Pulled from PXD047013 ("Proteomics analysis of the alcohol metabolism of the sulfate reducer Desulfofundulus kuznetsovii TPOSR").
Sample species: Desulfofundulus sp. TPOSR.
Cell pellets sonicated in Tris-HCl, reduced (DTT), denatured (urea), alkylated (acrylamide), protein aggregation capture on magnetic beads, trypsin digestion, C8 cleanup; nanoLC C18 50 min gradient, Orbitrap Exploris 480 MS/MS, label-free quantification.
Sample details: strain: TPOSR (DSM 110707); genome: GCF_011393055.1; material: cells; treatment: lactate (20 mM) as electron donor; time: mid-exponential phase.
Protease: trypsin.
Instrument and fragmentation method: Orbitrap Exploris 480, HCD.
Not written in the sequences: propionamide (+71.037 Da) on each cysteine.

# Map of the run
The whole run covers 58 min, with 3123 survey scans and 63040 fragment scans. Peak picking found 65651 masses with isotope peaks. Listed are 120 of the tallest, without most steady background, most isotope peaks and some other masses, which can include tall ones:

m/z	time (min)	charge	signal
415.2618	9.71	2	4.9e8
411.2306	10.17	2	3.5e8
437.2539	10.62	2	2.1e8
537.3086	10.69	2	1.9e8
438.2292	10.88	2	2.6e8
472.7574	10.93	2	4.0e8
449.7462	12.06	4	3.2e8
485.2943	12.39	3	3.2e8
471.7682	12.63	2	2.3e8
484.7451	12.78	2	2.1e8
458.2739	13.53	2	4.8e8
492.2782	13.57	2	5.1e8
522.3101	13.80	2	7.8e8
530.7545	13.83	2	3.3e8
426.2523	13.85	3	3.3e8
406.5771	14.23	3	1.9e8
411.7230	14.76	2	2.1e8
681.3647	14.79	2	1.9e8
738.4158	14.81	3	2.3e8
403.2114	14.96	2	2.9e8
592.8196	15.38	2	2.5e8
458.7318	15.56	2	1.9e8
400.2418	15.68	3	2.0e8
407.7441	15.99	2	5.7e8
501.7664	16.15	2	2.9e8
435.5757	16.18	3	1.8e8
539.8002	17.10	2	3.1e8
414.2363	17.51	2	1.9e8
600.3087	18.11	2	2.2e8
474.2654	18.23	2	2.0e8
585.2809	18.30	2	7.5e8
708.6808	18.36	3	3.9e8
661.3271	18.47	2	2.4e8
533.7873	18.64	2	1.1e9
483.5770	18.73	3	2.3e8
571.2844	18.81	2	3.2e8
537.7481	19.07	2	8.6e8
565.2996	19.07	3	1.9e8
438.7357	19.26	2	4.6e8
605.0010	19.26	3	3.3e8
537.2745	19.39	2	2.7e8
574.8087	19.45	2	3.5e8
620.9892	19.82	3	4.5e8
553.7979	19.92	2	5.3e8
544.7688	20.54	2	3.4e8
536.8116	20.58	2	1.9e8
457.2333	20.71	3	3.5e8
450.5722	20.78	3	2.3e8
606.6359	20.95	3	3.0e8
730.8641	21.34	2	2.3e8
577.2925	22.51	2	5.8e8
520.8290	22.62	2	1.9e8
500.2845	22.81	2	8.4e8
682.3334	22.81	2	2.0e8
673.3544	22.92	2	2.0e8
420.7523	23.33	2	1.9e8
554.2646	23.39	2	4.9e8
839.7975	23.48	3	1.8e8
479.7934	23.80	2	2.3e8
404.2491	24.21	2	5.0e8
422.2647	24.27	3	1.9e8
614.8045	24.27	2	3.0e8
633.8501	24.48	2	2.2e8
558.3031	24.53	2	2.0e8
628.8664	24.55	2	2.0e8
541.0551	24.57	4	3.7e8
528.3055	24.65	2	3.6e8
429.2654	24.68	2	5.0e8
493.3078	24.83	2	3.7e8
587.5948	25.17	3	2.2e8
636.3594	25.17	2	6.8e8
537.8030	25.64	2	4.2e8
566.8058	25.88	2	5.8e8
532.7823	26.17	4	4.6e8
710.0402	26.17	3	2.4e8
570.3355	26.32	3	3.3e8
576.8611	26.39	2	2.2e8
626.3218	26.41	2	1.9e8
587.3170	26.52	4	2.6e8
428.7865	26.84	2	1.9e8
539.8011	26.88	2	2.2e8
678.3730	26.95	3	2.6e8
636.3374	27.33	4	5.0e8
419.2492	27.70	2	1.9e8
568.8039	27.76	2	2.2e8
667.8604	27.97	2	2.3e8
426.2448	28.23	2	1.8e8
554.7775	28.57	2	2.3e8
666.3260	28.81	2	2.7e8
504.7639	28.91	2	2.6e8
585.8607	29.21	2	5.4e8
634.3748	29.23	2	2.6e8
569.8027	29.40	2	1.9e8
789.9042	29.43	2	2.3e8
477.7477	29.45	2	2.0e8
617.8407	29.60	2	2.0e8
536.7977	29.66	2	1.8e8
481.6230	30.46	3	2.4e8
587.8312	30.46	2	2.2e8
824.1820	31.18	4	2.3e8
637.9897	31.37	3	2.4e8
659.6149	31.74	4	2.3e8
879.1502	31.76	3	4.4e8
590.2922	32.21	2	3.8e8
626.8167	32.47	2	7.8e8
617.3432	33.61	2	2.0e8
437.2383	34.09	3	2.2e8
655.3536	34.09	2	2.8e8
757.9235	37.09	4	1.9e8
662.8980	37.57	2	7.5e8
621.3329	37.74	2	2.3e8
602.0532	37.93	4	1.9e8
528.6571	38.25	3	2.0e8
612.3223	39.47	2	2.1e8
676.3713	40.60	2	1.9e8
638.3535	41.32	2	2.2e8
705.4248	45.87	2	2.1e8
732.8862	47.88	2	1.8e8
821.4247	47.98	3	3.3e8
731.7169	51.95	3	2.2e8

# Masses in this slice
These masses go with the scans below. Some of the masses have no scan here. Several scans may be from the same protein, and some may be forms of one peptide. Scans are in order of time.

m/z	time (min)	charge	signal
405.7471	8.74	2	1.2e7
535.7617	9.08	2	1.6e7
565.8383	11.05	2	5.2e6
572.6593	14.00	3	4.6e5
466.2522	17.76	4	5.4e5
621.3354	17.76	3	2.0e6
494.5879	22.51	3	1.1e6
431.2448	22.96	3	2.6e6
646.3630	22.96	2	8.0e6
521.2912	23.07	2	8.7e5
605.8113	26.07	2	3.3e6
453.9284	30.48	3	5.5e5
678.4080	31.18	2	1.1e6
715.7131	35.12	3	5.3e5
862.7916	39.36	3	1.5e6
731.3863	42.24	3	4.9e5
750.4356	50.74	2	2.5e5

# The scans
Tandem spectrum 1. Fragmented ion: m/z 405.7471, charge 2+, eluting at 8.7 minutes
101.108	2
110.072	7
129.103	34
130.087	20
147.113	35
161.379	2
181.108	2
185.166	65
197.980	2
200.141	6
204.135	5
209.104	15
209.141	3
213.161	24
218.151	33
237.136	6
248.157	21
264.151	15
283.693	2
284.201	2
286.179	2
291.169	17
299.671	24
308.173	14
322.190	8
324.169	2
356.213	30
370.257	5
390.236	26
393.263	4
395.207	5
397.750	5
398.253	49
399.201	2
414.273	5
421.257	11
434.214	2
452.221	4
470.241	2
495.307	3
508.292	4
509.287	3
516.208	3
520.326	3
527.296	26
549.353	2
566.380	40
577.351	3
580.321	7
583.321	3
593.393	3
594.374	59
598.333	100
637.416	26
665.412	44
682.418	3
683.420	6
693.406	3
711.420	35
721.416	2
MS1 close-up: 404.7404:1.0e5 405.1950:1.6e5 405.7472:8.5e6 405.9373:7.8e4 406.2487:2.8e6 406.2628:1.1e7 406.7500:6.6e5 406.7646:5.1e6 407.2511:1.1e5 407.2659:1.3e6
Assignments: 147.113 y1 +K | 204.135 y2 +G | 291.169 y3 +S | 390.236 y4 +V | 527.296 y5 +H | 264.151 y5++ | 598.333 y6 +A | 299.671 y6++ | 711.420 y7 +L | 356.213 y7++ | 213.161 b2 +VL | 284.201 b3 +A | 421.257 b4 +H | 520.326 b5 +V | 129.103 y1-H2O | 130.087 y1-NH3 | 509.287 y5-H2O | 580.321 y6-H2O | 693.406 y7-H2O | 185.166 a2 | 393.263 a4 | 181.108 AH-CO internal | 209.104 AH internal | 209.141 HV-CO internal | 237.136 HV internal | 308.173 AHV internal | 322.190 LAH internal | 324.169 HVS internal | 395.207 AHVS internal | 101.108 Imm-K | 110.072 Imm-H
Peptide matches:
#1 VLAHVSGK, probability 99%
Protein: Translation initiation factor IF-1 (infA, A0A1M6GA34, Desulfofundulus thermosubterraneus)

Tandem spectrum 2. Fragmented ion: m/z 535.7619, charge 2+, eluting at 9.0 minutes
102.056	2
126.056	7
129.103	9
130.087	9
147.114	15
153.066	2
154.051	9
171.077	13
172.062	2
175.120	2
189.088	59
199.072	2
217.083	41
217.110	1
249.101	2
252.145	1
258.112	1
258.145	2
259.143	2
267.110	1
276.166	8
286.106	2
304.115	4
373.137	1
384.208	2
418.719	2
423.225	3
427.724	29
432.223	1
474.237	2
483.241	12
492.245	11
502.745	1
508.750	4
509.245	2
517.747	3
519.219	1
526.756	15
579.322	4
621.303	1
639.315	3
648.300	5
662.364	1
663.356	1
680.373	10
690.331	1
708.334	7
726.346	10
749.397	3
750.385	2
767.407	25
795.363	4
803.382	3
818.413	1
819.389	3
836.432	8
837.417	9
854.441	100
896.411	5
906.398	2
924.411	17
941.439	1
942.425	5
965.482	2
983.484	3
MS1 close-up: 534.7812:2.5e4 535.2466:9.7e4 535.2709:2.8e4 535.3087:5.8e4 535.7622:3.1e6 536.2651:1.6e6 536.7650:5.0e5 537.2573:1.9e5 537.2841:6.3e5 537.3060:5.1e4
Assignments: 147.114 y1 +K | 423.225 y3 +FE | 579.322 y4 +R | 680.373 y5 +T | 767.407 y6 +S | 384.208 y6++ | 854.441 y7 +S | 427.724 y7++ | 983.484 y8 +E | 492.245 y8++ | 217.083 b2 +SE | 304.115 b3 +S | 648.300 b6 +STR | 795.363 b7 +F | 924.411 b8 +E | 129.103 y1-H2O | 130.087 y1-NH3 | 258.145 y2-H2O | 662.364 y5-H2O | 749.397 y6-H2O | 750.385 y6-NH3 | 836.432 y7-H2O | 837.417 y7-NH3 | 418.719 y7-H2O++ | 483.241 y8-H2O++ | 199.072 b2-H2O | 286.106 b3-H2O | 373.137 b4-H2O | 906.398 b8-H2O | 189.088 a2 | 896.411 a8 | 526.756 prec-H2O++ | 432.223 SSTR internal | 102.056 Imm-E
Peptide matches:
#1 SESSTRFEK, probability 99%
Protein: Phenylalanine--tRNA ligase beta subunit (pheT, A0A1M6F6K9, Desulfofundulus thermosubterraneus)

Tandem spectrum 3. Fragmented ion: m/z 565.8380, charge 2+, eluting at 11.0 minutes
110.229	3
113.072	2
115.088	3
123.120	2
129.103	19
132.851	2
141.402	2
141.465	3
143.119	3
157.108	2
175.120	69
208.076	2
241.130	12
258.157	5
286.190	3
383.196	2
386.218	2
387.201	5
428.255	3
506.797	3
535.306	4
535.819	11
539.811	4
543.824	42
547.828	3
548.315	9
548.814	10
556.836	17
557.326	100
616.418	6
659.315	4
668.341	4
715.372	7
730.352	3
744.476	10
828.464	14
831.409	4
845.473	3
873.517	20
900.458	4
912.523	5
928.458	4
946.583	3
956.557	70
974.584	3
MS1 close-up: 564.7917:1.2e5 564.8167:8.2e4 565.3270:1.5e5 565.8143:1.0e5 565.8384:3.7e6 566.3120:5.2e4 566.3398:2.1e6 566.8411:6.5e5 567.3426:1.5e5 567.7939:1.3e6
Assignments: 175.120 y1 +R | 616.418 y5 | 744.476 y6 +Q | 873.517 y7 +E | 258.157 b2 +TR | 387.201 b3 +E | 715.372 b6 +QSL | 828.464 b7 +L | 956.557 b8 +K | 157.108 y1-H2O | 286.190 y2-NH3 | 428.255 y7-H2O++ | 506.797 y8-NH3++ | 241.130 b2-NH3 | 556.836 prec-H2O++ | 557.326 prec-NH3++
Peptide matches:
#1 TREQSLLKR, probability 99%
Protein: Phenylalanine--tRNA ligase beta subunit (pheT, A0A1M6F6K9, Desulfofundulus thermosubterraneus)

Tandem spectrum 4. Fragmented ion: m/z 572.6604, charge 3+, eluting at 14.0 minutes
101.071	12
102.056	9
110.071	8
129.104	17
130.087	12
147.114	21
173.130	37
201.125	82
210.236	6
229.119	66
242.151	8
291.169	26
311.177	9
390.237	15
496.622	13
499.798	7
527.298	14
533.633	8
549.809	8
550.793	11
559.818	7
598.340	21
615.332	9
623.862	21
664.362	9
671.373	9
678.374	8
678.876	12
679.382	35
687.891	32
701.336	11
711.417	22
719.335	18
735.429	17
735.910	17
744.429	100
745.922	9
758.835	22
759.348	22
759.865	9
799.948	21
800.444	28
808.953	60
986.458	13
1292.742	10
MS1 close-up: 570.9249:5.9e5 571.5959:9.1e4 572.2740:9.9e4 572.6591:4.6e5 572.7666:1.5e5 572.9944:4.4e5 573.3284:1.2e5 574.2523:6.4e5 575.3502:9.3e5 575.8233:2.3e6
Compared with scan 1, this peptide measures about 905.48 Da heavier. Shared peaks include that scan's y1, y3, y4, y5, y6 and y7. Shifted by that mass, divided by the ion's charge: that scan's y7++ to 808.953 (y15++ here).
Assignments: 147.114 y1 +K | 291.169 y3 +SG | 390.237 y4 +V | 527.298 y5 +H | 598.340 y6 +A | 711.417 y7 +L | 623.862 y12++ | 687.891 y13++ +Q | 744.429 y14++ +L | 496.622 y14+++ | 808.953 y15++ +E | 229.119 b2 +VE | 559.818 b10++ | 129.104 y1-H2O | 130.087 y1-NH3 | 678.876 y13-H2O++ | 679.382 y13-NH3++ | 735.429 y14-H2O++ | 735.910 y14-NH3++ | 799.948 y15-H2O++ | 800.444 y15-NH3++ | 201.125 a2 | 242.151 LQ internal | 101.071 Imm-Q | 102.056 Imm-E | 110.071 Imm-H
Peptide matches:
#1 VELQNGHKVLAHVSGK, probability 99%
Protein: Translation initiation factor IF-1 (infA, A0A1M6GA34, Desulfofundulus thermosubterraneus)

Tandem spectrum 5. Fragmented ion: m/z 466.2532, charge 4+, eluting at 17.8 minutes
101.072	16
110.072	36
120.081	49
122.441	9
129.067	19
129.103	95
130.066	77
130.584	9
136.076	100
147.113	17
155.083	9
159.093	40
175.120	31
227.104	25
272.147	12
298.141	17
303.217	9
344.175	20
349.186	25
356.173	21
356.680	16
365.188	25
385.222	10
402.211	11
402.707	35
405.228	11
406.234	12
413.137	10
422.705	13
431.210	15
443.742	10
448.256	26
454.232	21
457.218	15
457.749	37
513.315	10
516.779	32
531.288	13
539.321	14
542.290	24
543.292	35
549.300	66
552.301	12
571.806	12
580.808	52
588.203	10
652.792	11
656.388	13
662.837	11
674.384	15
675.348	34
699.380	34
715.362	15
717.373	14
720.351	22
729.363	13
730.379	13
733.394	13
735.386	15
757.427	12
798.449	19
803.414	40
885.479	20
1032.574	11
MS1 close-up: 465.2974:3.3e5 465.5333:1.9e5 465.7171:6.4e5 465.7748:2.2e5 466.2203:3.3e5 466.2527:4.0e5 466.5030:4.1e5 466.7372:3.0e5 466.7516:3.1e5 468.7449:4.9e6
Assignments: 147.113 y1 +K | 385.222 y3 +HT | 513.315 y4 +K | 699.380 y6 +AD | 798.449 y7 +V | 885.479 y8 +S | 516.779 y9++ +F | 552.301 y10++ +A | 580.808 y11++ +G | 539.321 b5 | 675.348 b13++ | 129.103 y1-H2O | 543.292 y10-H2O++ | 571.806 y11-H2O++ | 730.379 b14-H2O++ | 298.141 PEA internal | 110.072 Imm-H | 120.081 Imm-F | 136.076 Imm-Y
Peptide matches:
#1 IKPEAYGAFSVADKHTK, probability 99%
Protein: DUF458 domain-containing protein (SAMN02745219_03241, A0A1M6LTY2, Desulfofundulus thermosubterraneus)

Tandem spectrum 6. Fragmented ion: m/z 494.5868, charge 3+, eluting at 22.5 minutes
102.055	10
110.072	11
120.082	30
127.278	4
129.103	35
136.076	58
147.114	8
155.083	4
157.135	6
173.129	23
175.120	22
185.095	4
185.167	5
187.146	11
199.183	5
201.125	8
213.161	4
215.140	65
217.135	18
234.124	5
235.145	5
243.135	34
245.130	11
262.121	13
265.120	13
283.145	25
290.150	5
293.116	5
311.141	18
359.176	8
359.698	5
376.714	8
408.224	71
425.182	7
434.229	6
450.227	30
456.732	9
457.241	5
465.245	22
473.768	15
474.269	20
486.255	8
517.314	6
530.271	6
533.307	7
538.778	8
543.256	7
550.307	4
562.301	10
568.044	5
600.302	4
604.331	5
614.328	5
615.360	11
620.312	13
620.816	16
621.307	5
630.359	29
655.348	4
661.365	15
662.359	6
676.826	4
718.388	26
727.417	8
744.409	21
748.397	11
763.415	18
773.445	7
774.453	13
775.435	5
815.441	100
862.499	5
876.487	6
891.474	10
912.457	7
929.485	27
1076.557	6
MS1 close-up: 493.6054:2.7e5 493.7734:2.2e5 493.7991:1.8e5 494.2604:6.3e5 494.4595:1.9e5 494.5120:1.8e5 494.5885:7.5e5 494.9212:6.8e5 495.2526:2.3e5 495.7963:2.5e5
Assignments: 175.120 y1 +R | 290.150 y2 +D | 517.314 y4 +VK | 661.365 y6 +GS | 718.388 y7 +G | 359.698 y7++ | 815.441 y8 +P | 408.224 y8++ | 929.485 y9 +N | 465.245 y9++ | 1076.557 y10 +F | 538.778 y10++ | 620.312 y11++ +Y | 243.135 b2 +LE | 912.457 y9-NH3 | 456.732 y9-NH3++ | 530.271 y10-NH3++ | 215.140 a2 | 155.083 PG internal | 234.124 FN-CO internal | 262.121 FN internal | 265.120 EY-CO internal | 283.145 YF-CO internal | 293.116 EY internal | 311.141 YF internal | 359.176 FNP internal | 425.182 YFN internal | 102.055 Imm-E | 120.082 Imm-F | 136.076 Imm-Y | 620.816 y11++ isotope
Peptide matches:
#1 LEYFNPGGSVKDR, probability 99%
Protein: Cysteine synthase (SAMN02745219_02664, A0A1M6JN86, Desulfofundulus thermosubterraneus)

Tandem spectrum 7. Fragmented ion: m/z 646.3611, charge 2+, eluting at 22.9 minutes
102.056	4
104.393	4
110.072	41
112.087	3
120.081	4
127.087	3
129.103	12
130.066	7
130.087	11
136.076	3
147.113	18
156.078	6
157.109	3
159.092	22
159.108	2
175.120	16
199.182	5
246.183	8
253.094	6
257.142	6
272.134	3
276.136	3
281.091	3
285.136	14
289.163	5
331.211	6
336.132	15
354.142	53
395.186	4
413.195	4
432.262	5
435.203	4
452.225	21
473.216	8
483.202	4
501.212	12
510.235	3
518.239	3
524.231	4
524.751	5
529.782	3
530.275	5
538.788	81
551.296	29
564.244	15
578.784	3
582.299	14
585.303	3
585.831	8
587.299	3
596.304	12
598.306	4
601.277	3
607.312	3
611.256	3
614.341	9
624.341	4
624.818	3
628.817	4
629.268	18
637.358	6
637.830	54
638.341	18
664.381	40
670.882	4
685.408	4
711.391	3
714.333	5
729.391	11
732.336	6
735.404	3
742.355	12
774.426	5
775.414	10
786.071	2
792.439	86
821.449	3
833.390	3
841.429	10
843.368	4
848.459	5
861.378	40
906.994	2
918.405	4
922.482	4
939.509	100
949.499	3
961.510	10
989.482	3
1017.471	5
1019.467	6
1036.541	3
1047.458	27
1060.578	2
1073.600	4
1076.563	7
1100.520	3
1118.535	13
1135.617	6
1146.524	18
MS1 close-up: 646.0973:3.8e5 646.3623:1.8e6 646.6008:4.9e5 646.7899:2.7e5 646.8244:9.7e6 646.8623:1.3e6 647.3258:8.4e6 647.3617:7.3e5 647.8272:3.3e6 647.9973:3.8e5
Assignments: 175.120 y1 +R | 331.211 y3 +VG | 607.312 y5 +FE | 848.459 y8 +GAI | 1036.541 y10 +TS | 1135.617 y11 +V | 685.408 b7 | 961.510 b9 +FE | 1060.578 b10 +V | 157.109 y1-H2O | 774.426 y7-NH3 | 637.358 prec-H2O++ | 102.056 Imm-E | 112.087 Imm-R-NH3 | 120.081 Imm-F
Peptide matches:
#1 RVTSGAIFEVGR, probability 90%
Protein: Phenylalanine--tRNA ligase beta subunit (pheT, A0A1M6F6K9, Desulfofundulus thermosubterraneus)

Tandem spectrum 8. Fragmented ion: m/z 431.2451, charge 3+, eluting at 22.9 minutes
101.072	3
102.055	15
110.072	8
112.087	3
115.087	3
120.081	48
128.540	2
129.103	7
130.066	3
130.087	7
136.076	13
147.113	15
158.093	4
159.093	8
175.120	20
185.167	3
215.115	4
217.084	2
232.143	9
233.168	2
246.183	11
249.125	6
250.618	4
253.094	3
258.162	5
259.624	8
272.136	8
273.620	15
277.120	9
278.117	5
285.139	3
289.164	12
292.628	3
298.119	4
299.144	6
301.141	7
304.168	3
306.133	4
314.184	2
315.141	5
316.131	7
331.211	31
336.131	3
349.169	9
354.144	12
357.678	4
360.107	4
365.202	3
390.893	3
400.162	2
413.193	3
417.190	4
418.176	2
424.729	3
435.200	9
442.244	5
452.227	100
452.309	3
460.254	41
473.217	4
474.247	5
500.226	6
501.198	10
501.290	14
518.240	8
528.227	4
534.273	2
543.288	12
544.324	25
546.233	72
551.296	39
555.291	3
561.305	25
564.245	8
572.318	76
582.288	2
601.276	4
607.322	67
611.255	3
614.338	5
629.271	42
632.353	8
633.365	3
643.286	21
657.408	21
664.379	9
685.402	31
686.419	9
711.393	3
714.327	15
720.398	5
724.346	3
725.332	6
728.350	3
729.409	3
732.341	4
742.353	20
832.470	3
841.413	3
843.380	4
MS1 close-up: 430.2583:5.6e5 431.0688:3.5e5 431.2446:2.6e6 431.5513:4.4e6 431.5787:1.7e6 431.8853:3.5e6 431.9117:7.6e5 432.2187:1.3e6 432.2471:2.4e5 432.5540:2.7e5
The same neutral mass as scan 7, at another charge and at about the same time. Recurring here: scan 7's b7, y1, y3 and y5.
Assignments: 175.120 y1 +R | 232.143 y2 +G | 331.211 y3 +V | 460.254 y4 +E | 607.322 y5 +F | 304.168 y5++ | 720.398 y6 +I | 572.318 b6 | 685.402 b7 +I | 832.470 b8 +F | 158.093 y1-NH3 | 215.115 y2-NH3 | 314.184 y3-NH3 | 442.244 y4-H2O | 555.291 b6-NH3 | 544.324 a6 | 657.408 a7 | 102.055 Imm-E | 112.087 Imm-R-NH3 | 120.081 Imm-F
Peptide matches:
#1 RVTSGAIFEVGR, probability 99%
Protein: Phenylalanine--tRNA ligase beta subunit (pheT, A0A1M6F6K9, Desulfofundulus thermosubterraneus)

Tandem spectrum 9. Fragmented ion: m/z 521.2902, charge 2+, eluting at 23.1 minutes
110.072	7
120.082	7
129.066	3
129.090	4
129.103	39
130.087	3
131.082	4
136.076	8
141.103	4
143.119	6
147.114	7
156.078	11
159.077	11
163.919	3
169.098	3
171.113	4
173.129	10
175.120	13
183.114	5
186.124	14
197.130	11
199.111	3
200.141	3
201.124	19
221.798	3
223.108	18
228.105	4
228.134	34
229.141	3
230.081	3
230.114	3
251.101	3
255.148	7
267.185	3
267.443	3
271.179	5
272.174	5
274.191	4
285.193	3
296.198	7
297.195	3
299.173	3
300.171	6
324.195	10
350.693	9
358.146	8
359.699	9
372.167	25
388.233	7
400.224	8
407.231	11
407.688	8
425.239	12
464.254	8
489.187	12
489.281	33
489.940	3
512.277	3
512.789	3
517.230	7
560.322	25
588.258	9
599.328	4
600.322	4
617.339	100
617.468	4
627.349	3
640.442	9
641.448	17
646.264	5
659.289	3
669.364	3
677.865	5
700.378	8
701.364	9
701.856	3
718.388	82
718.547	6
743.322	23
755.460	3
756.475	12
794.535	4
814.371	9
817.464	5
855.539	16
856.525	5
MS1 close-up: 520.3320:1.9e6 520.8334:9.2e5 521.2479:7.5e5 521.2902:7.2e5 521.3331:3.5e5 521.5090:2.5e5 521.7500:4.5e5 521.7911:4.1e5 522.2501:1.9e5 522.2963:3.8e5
Assignments: 175.120 y1 +R | 274.191 y2 +V | 388.233 y3 +N | 489.281 y4 +T | 560.322 y5 +A | 617.339 y6 +G | 718.388 y7 +T | 359.699 y7++ | 817.464 y8 +V | 324.195 b3 +[-17.0265]-QIV | 425.239 b4 +T | 599.328 y6-H2O | 600.322 y6-NH3 | 300.171 y6-H2O++ | 700.378 y7-H2O | 701.364 y7-NH3 | 350.693 y7-H2O++ | 400.224 y8-H2O++ | 407.231 b4-H2O | 464.254 b5-H2O | 197.130 a2 | 296.198 a3 | 512.277 prec-H2O++ | 129.066 GA internal | 131.082 TG-CO internal | 159.077 TG internal | 173.129 VT-CO internal | 183.114 VT-H2O internal | 201.124 VT internal | 230.114 TGA internal
Peptide matches:
#1 [-17.0265]-QIVTGATNVR, probability 99%
Protein: Phenylalanine--tRNA ligase beta subunit (pheT, A0A1M6F6K9, Desulfofundulus thermosubterraneus)

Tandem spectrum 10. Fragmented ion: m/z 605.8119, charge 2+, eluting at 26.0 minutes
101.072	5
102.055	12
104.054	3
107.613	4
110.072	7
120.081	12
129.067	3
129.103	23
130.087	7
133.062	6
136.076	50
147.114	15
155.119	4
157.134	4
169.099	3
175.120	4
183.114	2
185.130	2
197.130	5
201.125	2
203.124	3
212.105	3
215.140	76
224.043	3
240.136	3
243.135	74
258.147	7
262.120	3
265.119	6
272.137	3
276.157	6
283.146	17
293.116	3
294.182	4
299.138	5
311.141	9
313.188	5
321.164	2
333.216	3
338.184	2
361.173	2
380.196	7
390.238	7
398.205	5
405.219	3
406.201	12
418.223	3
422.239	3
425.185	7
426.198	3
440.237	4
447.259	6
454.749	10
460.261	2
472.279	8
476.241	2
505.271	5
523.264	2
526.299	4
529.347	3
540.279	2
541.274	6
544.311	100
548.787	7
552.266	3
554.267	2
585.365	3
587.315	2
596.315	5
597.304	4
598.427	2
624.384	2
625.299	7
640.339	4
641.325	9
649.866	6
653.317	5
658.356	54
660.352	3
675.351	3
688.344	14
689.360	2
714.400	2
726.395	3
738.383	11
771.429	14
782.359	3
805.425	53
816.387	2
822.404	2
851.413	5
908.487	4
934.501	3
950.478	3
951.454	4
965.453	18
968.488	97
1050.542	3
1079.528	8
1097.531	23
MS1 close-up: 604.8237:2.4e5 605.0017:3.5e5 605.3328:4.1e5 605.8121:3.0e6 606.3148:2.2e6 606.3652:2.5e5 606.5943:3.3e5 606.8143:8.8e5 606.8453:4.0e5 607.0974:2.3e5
Compared with scan 6, this peptide measures about 271.13 Da lighter. The peaks in common include that scan's b2. Moved by the same mass: that scan's y6 to 390.238 (y4 here), y7 to 447.259 (y5 here), y8 to 544.311 (y6 here), y9 to 658.356 (y7 here), y10 to 805.425 (y8 here).
Assignments: 147.114 y1 +K | 333.216 y3 +SV | 390.238 y4 +G | 447.259 y5 +G | 544.311 y6 +P | 658.356 y7 +N | 805.425 y8 +F | 968.488 y9 +Y | 1097.531 y10 +E | 243.135 b2 +LE | 406.201 b3 +Y | 965.453 b9 | 129.103 y1-H2O | 130.087 y1-NH3 | 526.299 y6-H2O | 640.339 y7-H2O | 641.325 y7-NH3 | 321.164 y7-NH3++ | 950.478 y9-H2O | 951.454 y9-NH3 | 476.241 y9-NH3++ | 1079.528 y10-H2O | 215.140 a2 | 597.304 prec-NH3++ | 212.105 NP internal | 262.120 FN internal | 265.119 EY-CO internal | 283.146 YF-CO internal | 293.116 EY internal | 299.138 PGGS internal | 311.141 YF internal | 398.205 PGGSV internal | 425.185 YFN internal | 102.055 Imm-E | 120.081 Imm-F | 136.076 Imm-Y
Peptide matches:
#1 LEYFNPGGSVK, probability 99%
Protein: Cysteine synthase (SAMN02745219_02664, A0A1M6JN86, Desulfofundulus thermosubterraneus)

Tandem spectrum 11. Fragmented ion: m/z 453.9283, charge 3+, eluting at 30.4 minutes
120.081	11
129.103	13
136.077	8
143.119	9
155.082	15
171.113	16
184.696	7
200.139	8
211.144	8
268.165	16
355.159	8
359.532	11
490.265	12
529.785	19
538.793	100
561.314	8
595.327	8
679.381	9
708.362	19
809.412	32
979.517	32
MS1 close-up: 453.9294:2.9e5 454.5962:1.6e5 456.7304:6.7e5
Assignments: 708.362 y5 | 809.412 y6 +T | 979.517 y8 +GL | 490.265 y8++ | 538.793 y9++ +P | 595.327 y10++ +L | 171.113 b2 +LG | 129.103 y1-H2O | 529.785 y9-H2O++ | 143.119 a2 | 155.082 PG internal | 211.144 LP internal | 268.165 GLP internal | 120.081 Imm-F
Peptide matches:
#1 LGLPGLTFEREK, probability 90%
Protein: Phenylalanine--tRNA ligase beta subunit (pheT, A0A1M6F6K9, Desulfofundulus thermosubterraneus)

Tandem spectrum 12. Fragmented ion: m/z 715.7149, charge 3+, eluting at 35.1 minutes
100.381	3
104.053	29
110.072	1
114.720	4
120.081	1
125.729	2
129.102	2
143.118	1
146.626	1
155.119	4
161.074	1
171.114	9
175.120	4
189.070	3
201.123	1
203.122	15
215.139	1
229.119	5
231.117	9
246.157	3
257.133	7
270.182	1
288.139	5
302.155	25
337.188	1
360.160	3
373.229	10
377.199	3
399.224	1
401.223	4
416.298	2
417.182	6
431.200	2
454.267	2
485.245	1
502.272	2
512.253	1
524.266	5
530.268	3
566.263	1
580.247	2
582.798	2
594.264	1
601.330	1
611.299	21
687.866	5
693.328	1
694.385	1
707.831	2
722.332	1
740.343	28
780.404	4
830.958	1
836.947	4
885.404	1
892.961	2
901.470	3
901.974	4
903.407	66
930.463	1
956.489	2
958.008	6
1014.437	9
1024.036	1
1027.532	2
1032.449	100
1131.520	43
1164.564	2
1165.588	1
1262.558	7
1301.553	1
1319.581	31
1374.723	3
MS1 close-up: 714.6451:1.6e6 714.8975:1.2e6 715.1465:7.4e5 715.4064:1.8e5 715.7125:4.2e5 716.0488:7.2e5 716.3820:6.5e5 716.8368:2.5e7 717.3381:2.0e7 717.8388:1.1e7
Assignments: 416.298 y3 +RLK | 694.385 y5 +YD | 956.489 y7 +FD | 1027.532 y8 +A | 1164.564 y9 +H | 582.798 y9++ | 1374.723 y11 +PL | 687.866 y11++ | 780.404 y13++ +GQ | 836.947 y14++ +L | 901.470 y15++ +E | 958.008 y16++ +L | 231.117 b2 +VM | 129.102 y1-H2O | 892.961 y15-NH3++ | 203.122 a2 | 104.053 Imm-M | 110.072 Imm-H | 120.081 Imm-F | 901.974 y15++ isotope
Peptide matches:
#1 VMLELGQPLHAFDYDRLK, probability 99%
Protein: Phenylalanine--tRNA ligase beta subunit (pheT, A0A1M6F6K9, Desulfofundulus thermosubterraneus)

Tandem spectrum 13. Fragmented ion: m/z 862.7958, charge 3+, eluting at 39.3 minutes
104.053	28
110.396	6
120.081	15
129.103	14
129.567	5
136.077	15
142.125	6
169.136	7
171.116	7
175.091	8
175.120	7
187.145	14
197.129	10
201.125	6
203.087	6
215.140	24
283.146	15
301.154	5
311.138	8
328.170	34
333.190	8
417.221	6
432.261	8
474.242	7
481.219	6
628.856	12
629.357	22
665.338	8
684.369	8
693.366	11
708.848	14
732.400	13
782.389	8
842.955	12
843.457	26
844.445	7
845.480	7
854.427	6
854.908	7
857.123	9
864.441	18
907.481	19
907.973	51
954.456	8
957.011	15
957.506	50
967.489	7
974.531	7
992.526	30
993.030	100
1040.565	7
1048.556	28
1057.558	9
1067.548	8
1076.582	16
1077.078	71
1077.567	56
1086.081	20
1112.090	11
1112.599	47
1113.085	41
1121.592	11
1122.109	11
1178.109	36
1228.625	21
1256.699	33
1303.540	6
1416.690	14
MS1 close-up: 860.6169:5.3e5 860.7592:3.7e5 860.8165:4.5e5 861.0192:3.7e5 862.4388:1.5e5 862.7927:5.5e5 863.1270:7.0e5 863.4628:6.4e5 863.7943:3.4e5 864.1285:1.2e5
Assignments: 175.120 y1 +R | 333.190 y3 +TG | 432.261 y4 +V | 732.400 y7 +SNV | 845.480 y8 +I | 974.531 y9 +E | 1256.699 y12 +PGK | 628.856 y12++ | 693.366 y13++ +E | 842.955 y16++ +GLE | 907.481 y17++ +E | 957.011 y18++ +V | 992.526 y19++ +A | 1077.567 y21++ +GL | 1113.085 y22++ +A | 215.140 b2 +LT | 1178.109 b23++ | 957.506 y9-NH3 | 684.369 y13-H2O++ | 1040.565 y20-NH3++ | 1228.625 y24-NH3++ | 197.129 b2-H2O | 187.145 a2 | 857.123 prec-NH3+++ | 201.125 IS internal | 301.154 SNV internal | 104.053 Imm-M
Peptide matches:
#1 LTM[+15.9949]AGLAVEGLEEPGKEISNVVTGR, probability 90%
Protein: Phenylalanine--tRNA ligase beta subunit (pheT, A0A1M6F6K9, Desulfofundulus thermosubterraneus)

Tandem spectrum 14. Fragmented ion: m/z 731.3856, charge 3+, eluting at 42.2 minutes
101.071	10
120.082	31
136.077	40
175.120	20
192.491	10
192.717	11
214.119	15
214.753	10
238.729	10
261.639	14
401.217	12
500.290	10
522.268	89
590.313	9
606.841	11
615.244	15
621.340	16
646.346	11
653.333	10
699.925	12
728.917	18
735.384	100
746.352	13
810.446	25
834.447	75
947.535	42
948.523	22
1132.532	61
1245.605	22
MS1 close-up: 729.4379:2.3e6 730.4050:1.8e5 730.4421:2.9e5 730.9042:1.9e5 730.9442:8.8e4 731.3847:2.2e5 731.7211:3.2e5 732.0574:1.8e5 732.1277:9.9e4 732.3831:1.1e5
Assignments: 175.120 y1 +R | 522.268 y4 +PSY | 261.639 y4++ | 621.340 y5 +V | 735.384 y6 +N | 834.447 y7 +V | 947.535 y8 +L | 1132.532 b11 | 1245.605 b12 +L | 401.217 b4-H2O | 500.290 b5-H2O | 214.119 VN internal | 101.071 Imm-Q | 120.082 Imm-F | 136.077 Imm-Y
Peptide matches:
#1 LGFTVQDAGQDLLVNVPSYR, probability 90%
Protein: Phenylalanine--tRNA ligase beta subunit (pheT, A0A1M6F6K9, Desulfofundulus thermosubterraneus)

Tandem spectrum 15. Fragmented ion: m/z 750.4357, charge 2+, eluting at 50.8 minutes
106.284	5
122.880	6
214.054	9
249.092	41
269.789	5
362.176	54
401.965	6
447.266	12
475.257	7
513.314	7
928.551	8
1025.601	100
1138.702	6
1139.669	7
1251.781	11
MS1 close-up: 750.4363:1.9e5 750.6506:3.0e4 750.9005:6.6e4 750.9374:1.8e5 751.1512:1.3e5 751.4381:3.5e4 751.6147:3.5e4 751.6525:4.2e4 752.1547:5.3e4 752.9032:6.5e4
Assignments: 928.551 y8 | 1025.601 y9 +P | 513.314 y9++ | 1138.702 y10 +L | 1251.781 y11 +L | 249.092 b2 +TM[+15.9949] | 362.176 b3 +L | 475.257 b4 +L | 447.266 a4
Peptide matches:
#1 TM[+15.9949]LLPGLLEVLER, probability 90%
Protein: Phenylalanine--tRNA ligase beta subunit (pheT, A0A1M6F6K9, Desulfofundulus thermosubterraneus)

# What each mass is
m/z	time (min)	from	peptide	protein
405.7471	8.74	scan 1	VLAHVSGK	infA
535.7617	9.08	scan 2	SESSTRFEK	pheT
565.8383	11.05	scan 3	TREQSLLKR	pheT
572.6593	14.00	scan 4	VELQNGHKVLAHVSGK	infA
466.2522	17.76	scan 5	IKPEAYGAFSVADKHTK	DUF458 domain-containing protein (A0A1M6LTY2)
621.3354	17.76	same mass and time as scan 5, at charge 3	IKPEAYGAFSVADKHTK	DUF458 domain-containing protein (A0A1M6LTY2)
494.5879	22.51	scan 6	LEYFNPGGSVKDR	Cysteine synthase (A0A1M6JN86)
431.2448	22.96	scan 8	RVTSGAIFEVGR	pheT
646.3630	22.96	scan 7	RVTSGAIFEVGR	pheT
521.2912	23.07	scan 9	[-17.0265]-QIVTGATNVR	pheT
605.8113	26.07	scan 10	LEYFNPGGSVK	Cysteine synthase (A0A1M6JN86)
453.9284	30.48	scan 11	LGLPGLTFEREK	pheT
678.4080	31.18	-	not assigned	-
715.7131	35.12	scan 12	VMLELGQPLHAFDYDRLK	pheT
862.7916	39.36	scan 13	LTM[+15.9949]AGLAVEGLEEPGKEISNVVTGR	pheT
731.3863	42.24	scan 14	LGFTVQDAGQDLLVNVPSYR	pheT
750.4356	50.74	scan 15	TM[+15.9949]LLPGLLEVLER	pheT

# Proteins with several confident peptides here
- Scans 1 and 4: 2 peptides of Translation initiation factor IF-1 (infA, A0A1M6GA34, Desulfofundulus thermosubterraneus). These scans cover residues 26-41 of its 74 residues.
- Scans 2, 3, 7, 8, 9, 11, 12, 13, 14 and 15: 9 peptides of Phenylalanine--tRNA ligase beta subunit (pheT, A0A1M6F6K9, Desulfofundulus thermosubterraneus). These scans cover residues 25-49, 76-85, 264-281, 363-371, 441-460, 497-505, 559-571, 576-587 and 639-650 of its 808 residues.
- Scans 6 and 10: 2 peptides of Cysteine synthase (SAMN02745219_02664, A0A1M6JN86, Desulfofundulus thermosubterraneus). These scans cover residues 34-46 of its 306 residues.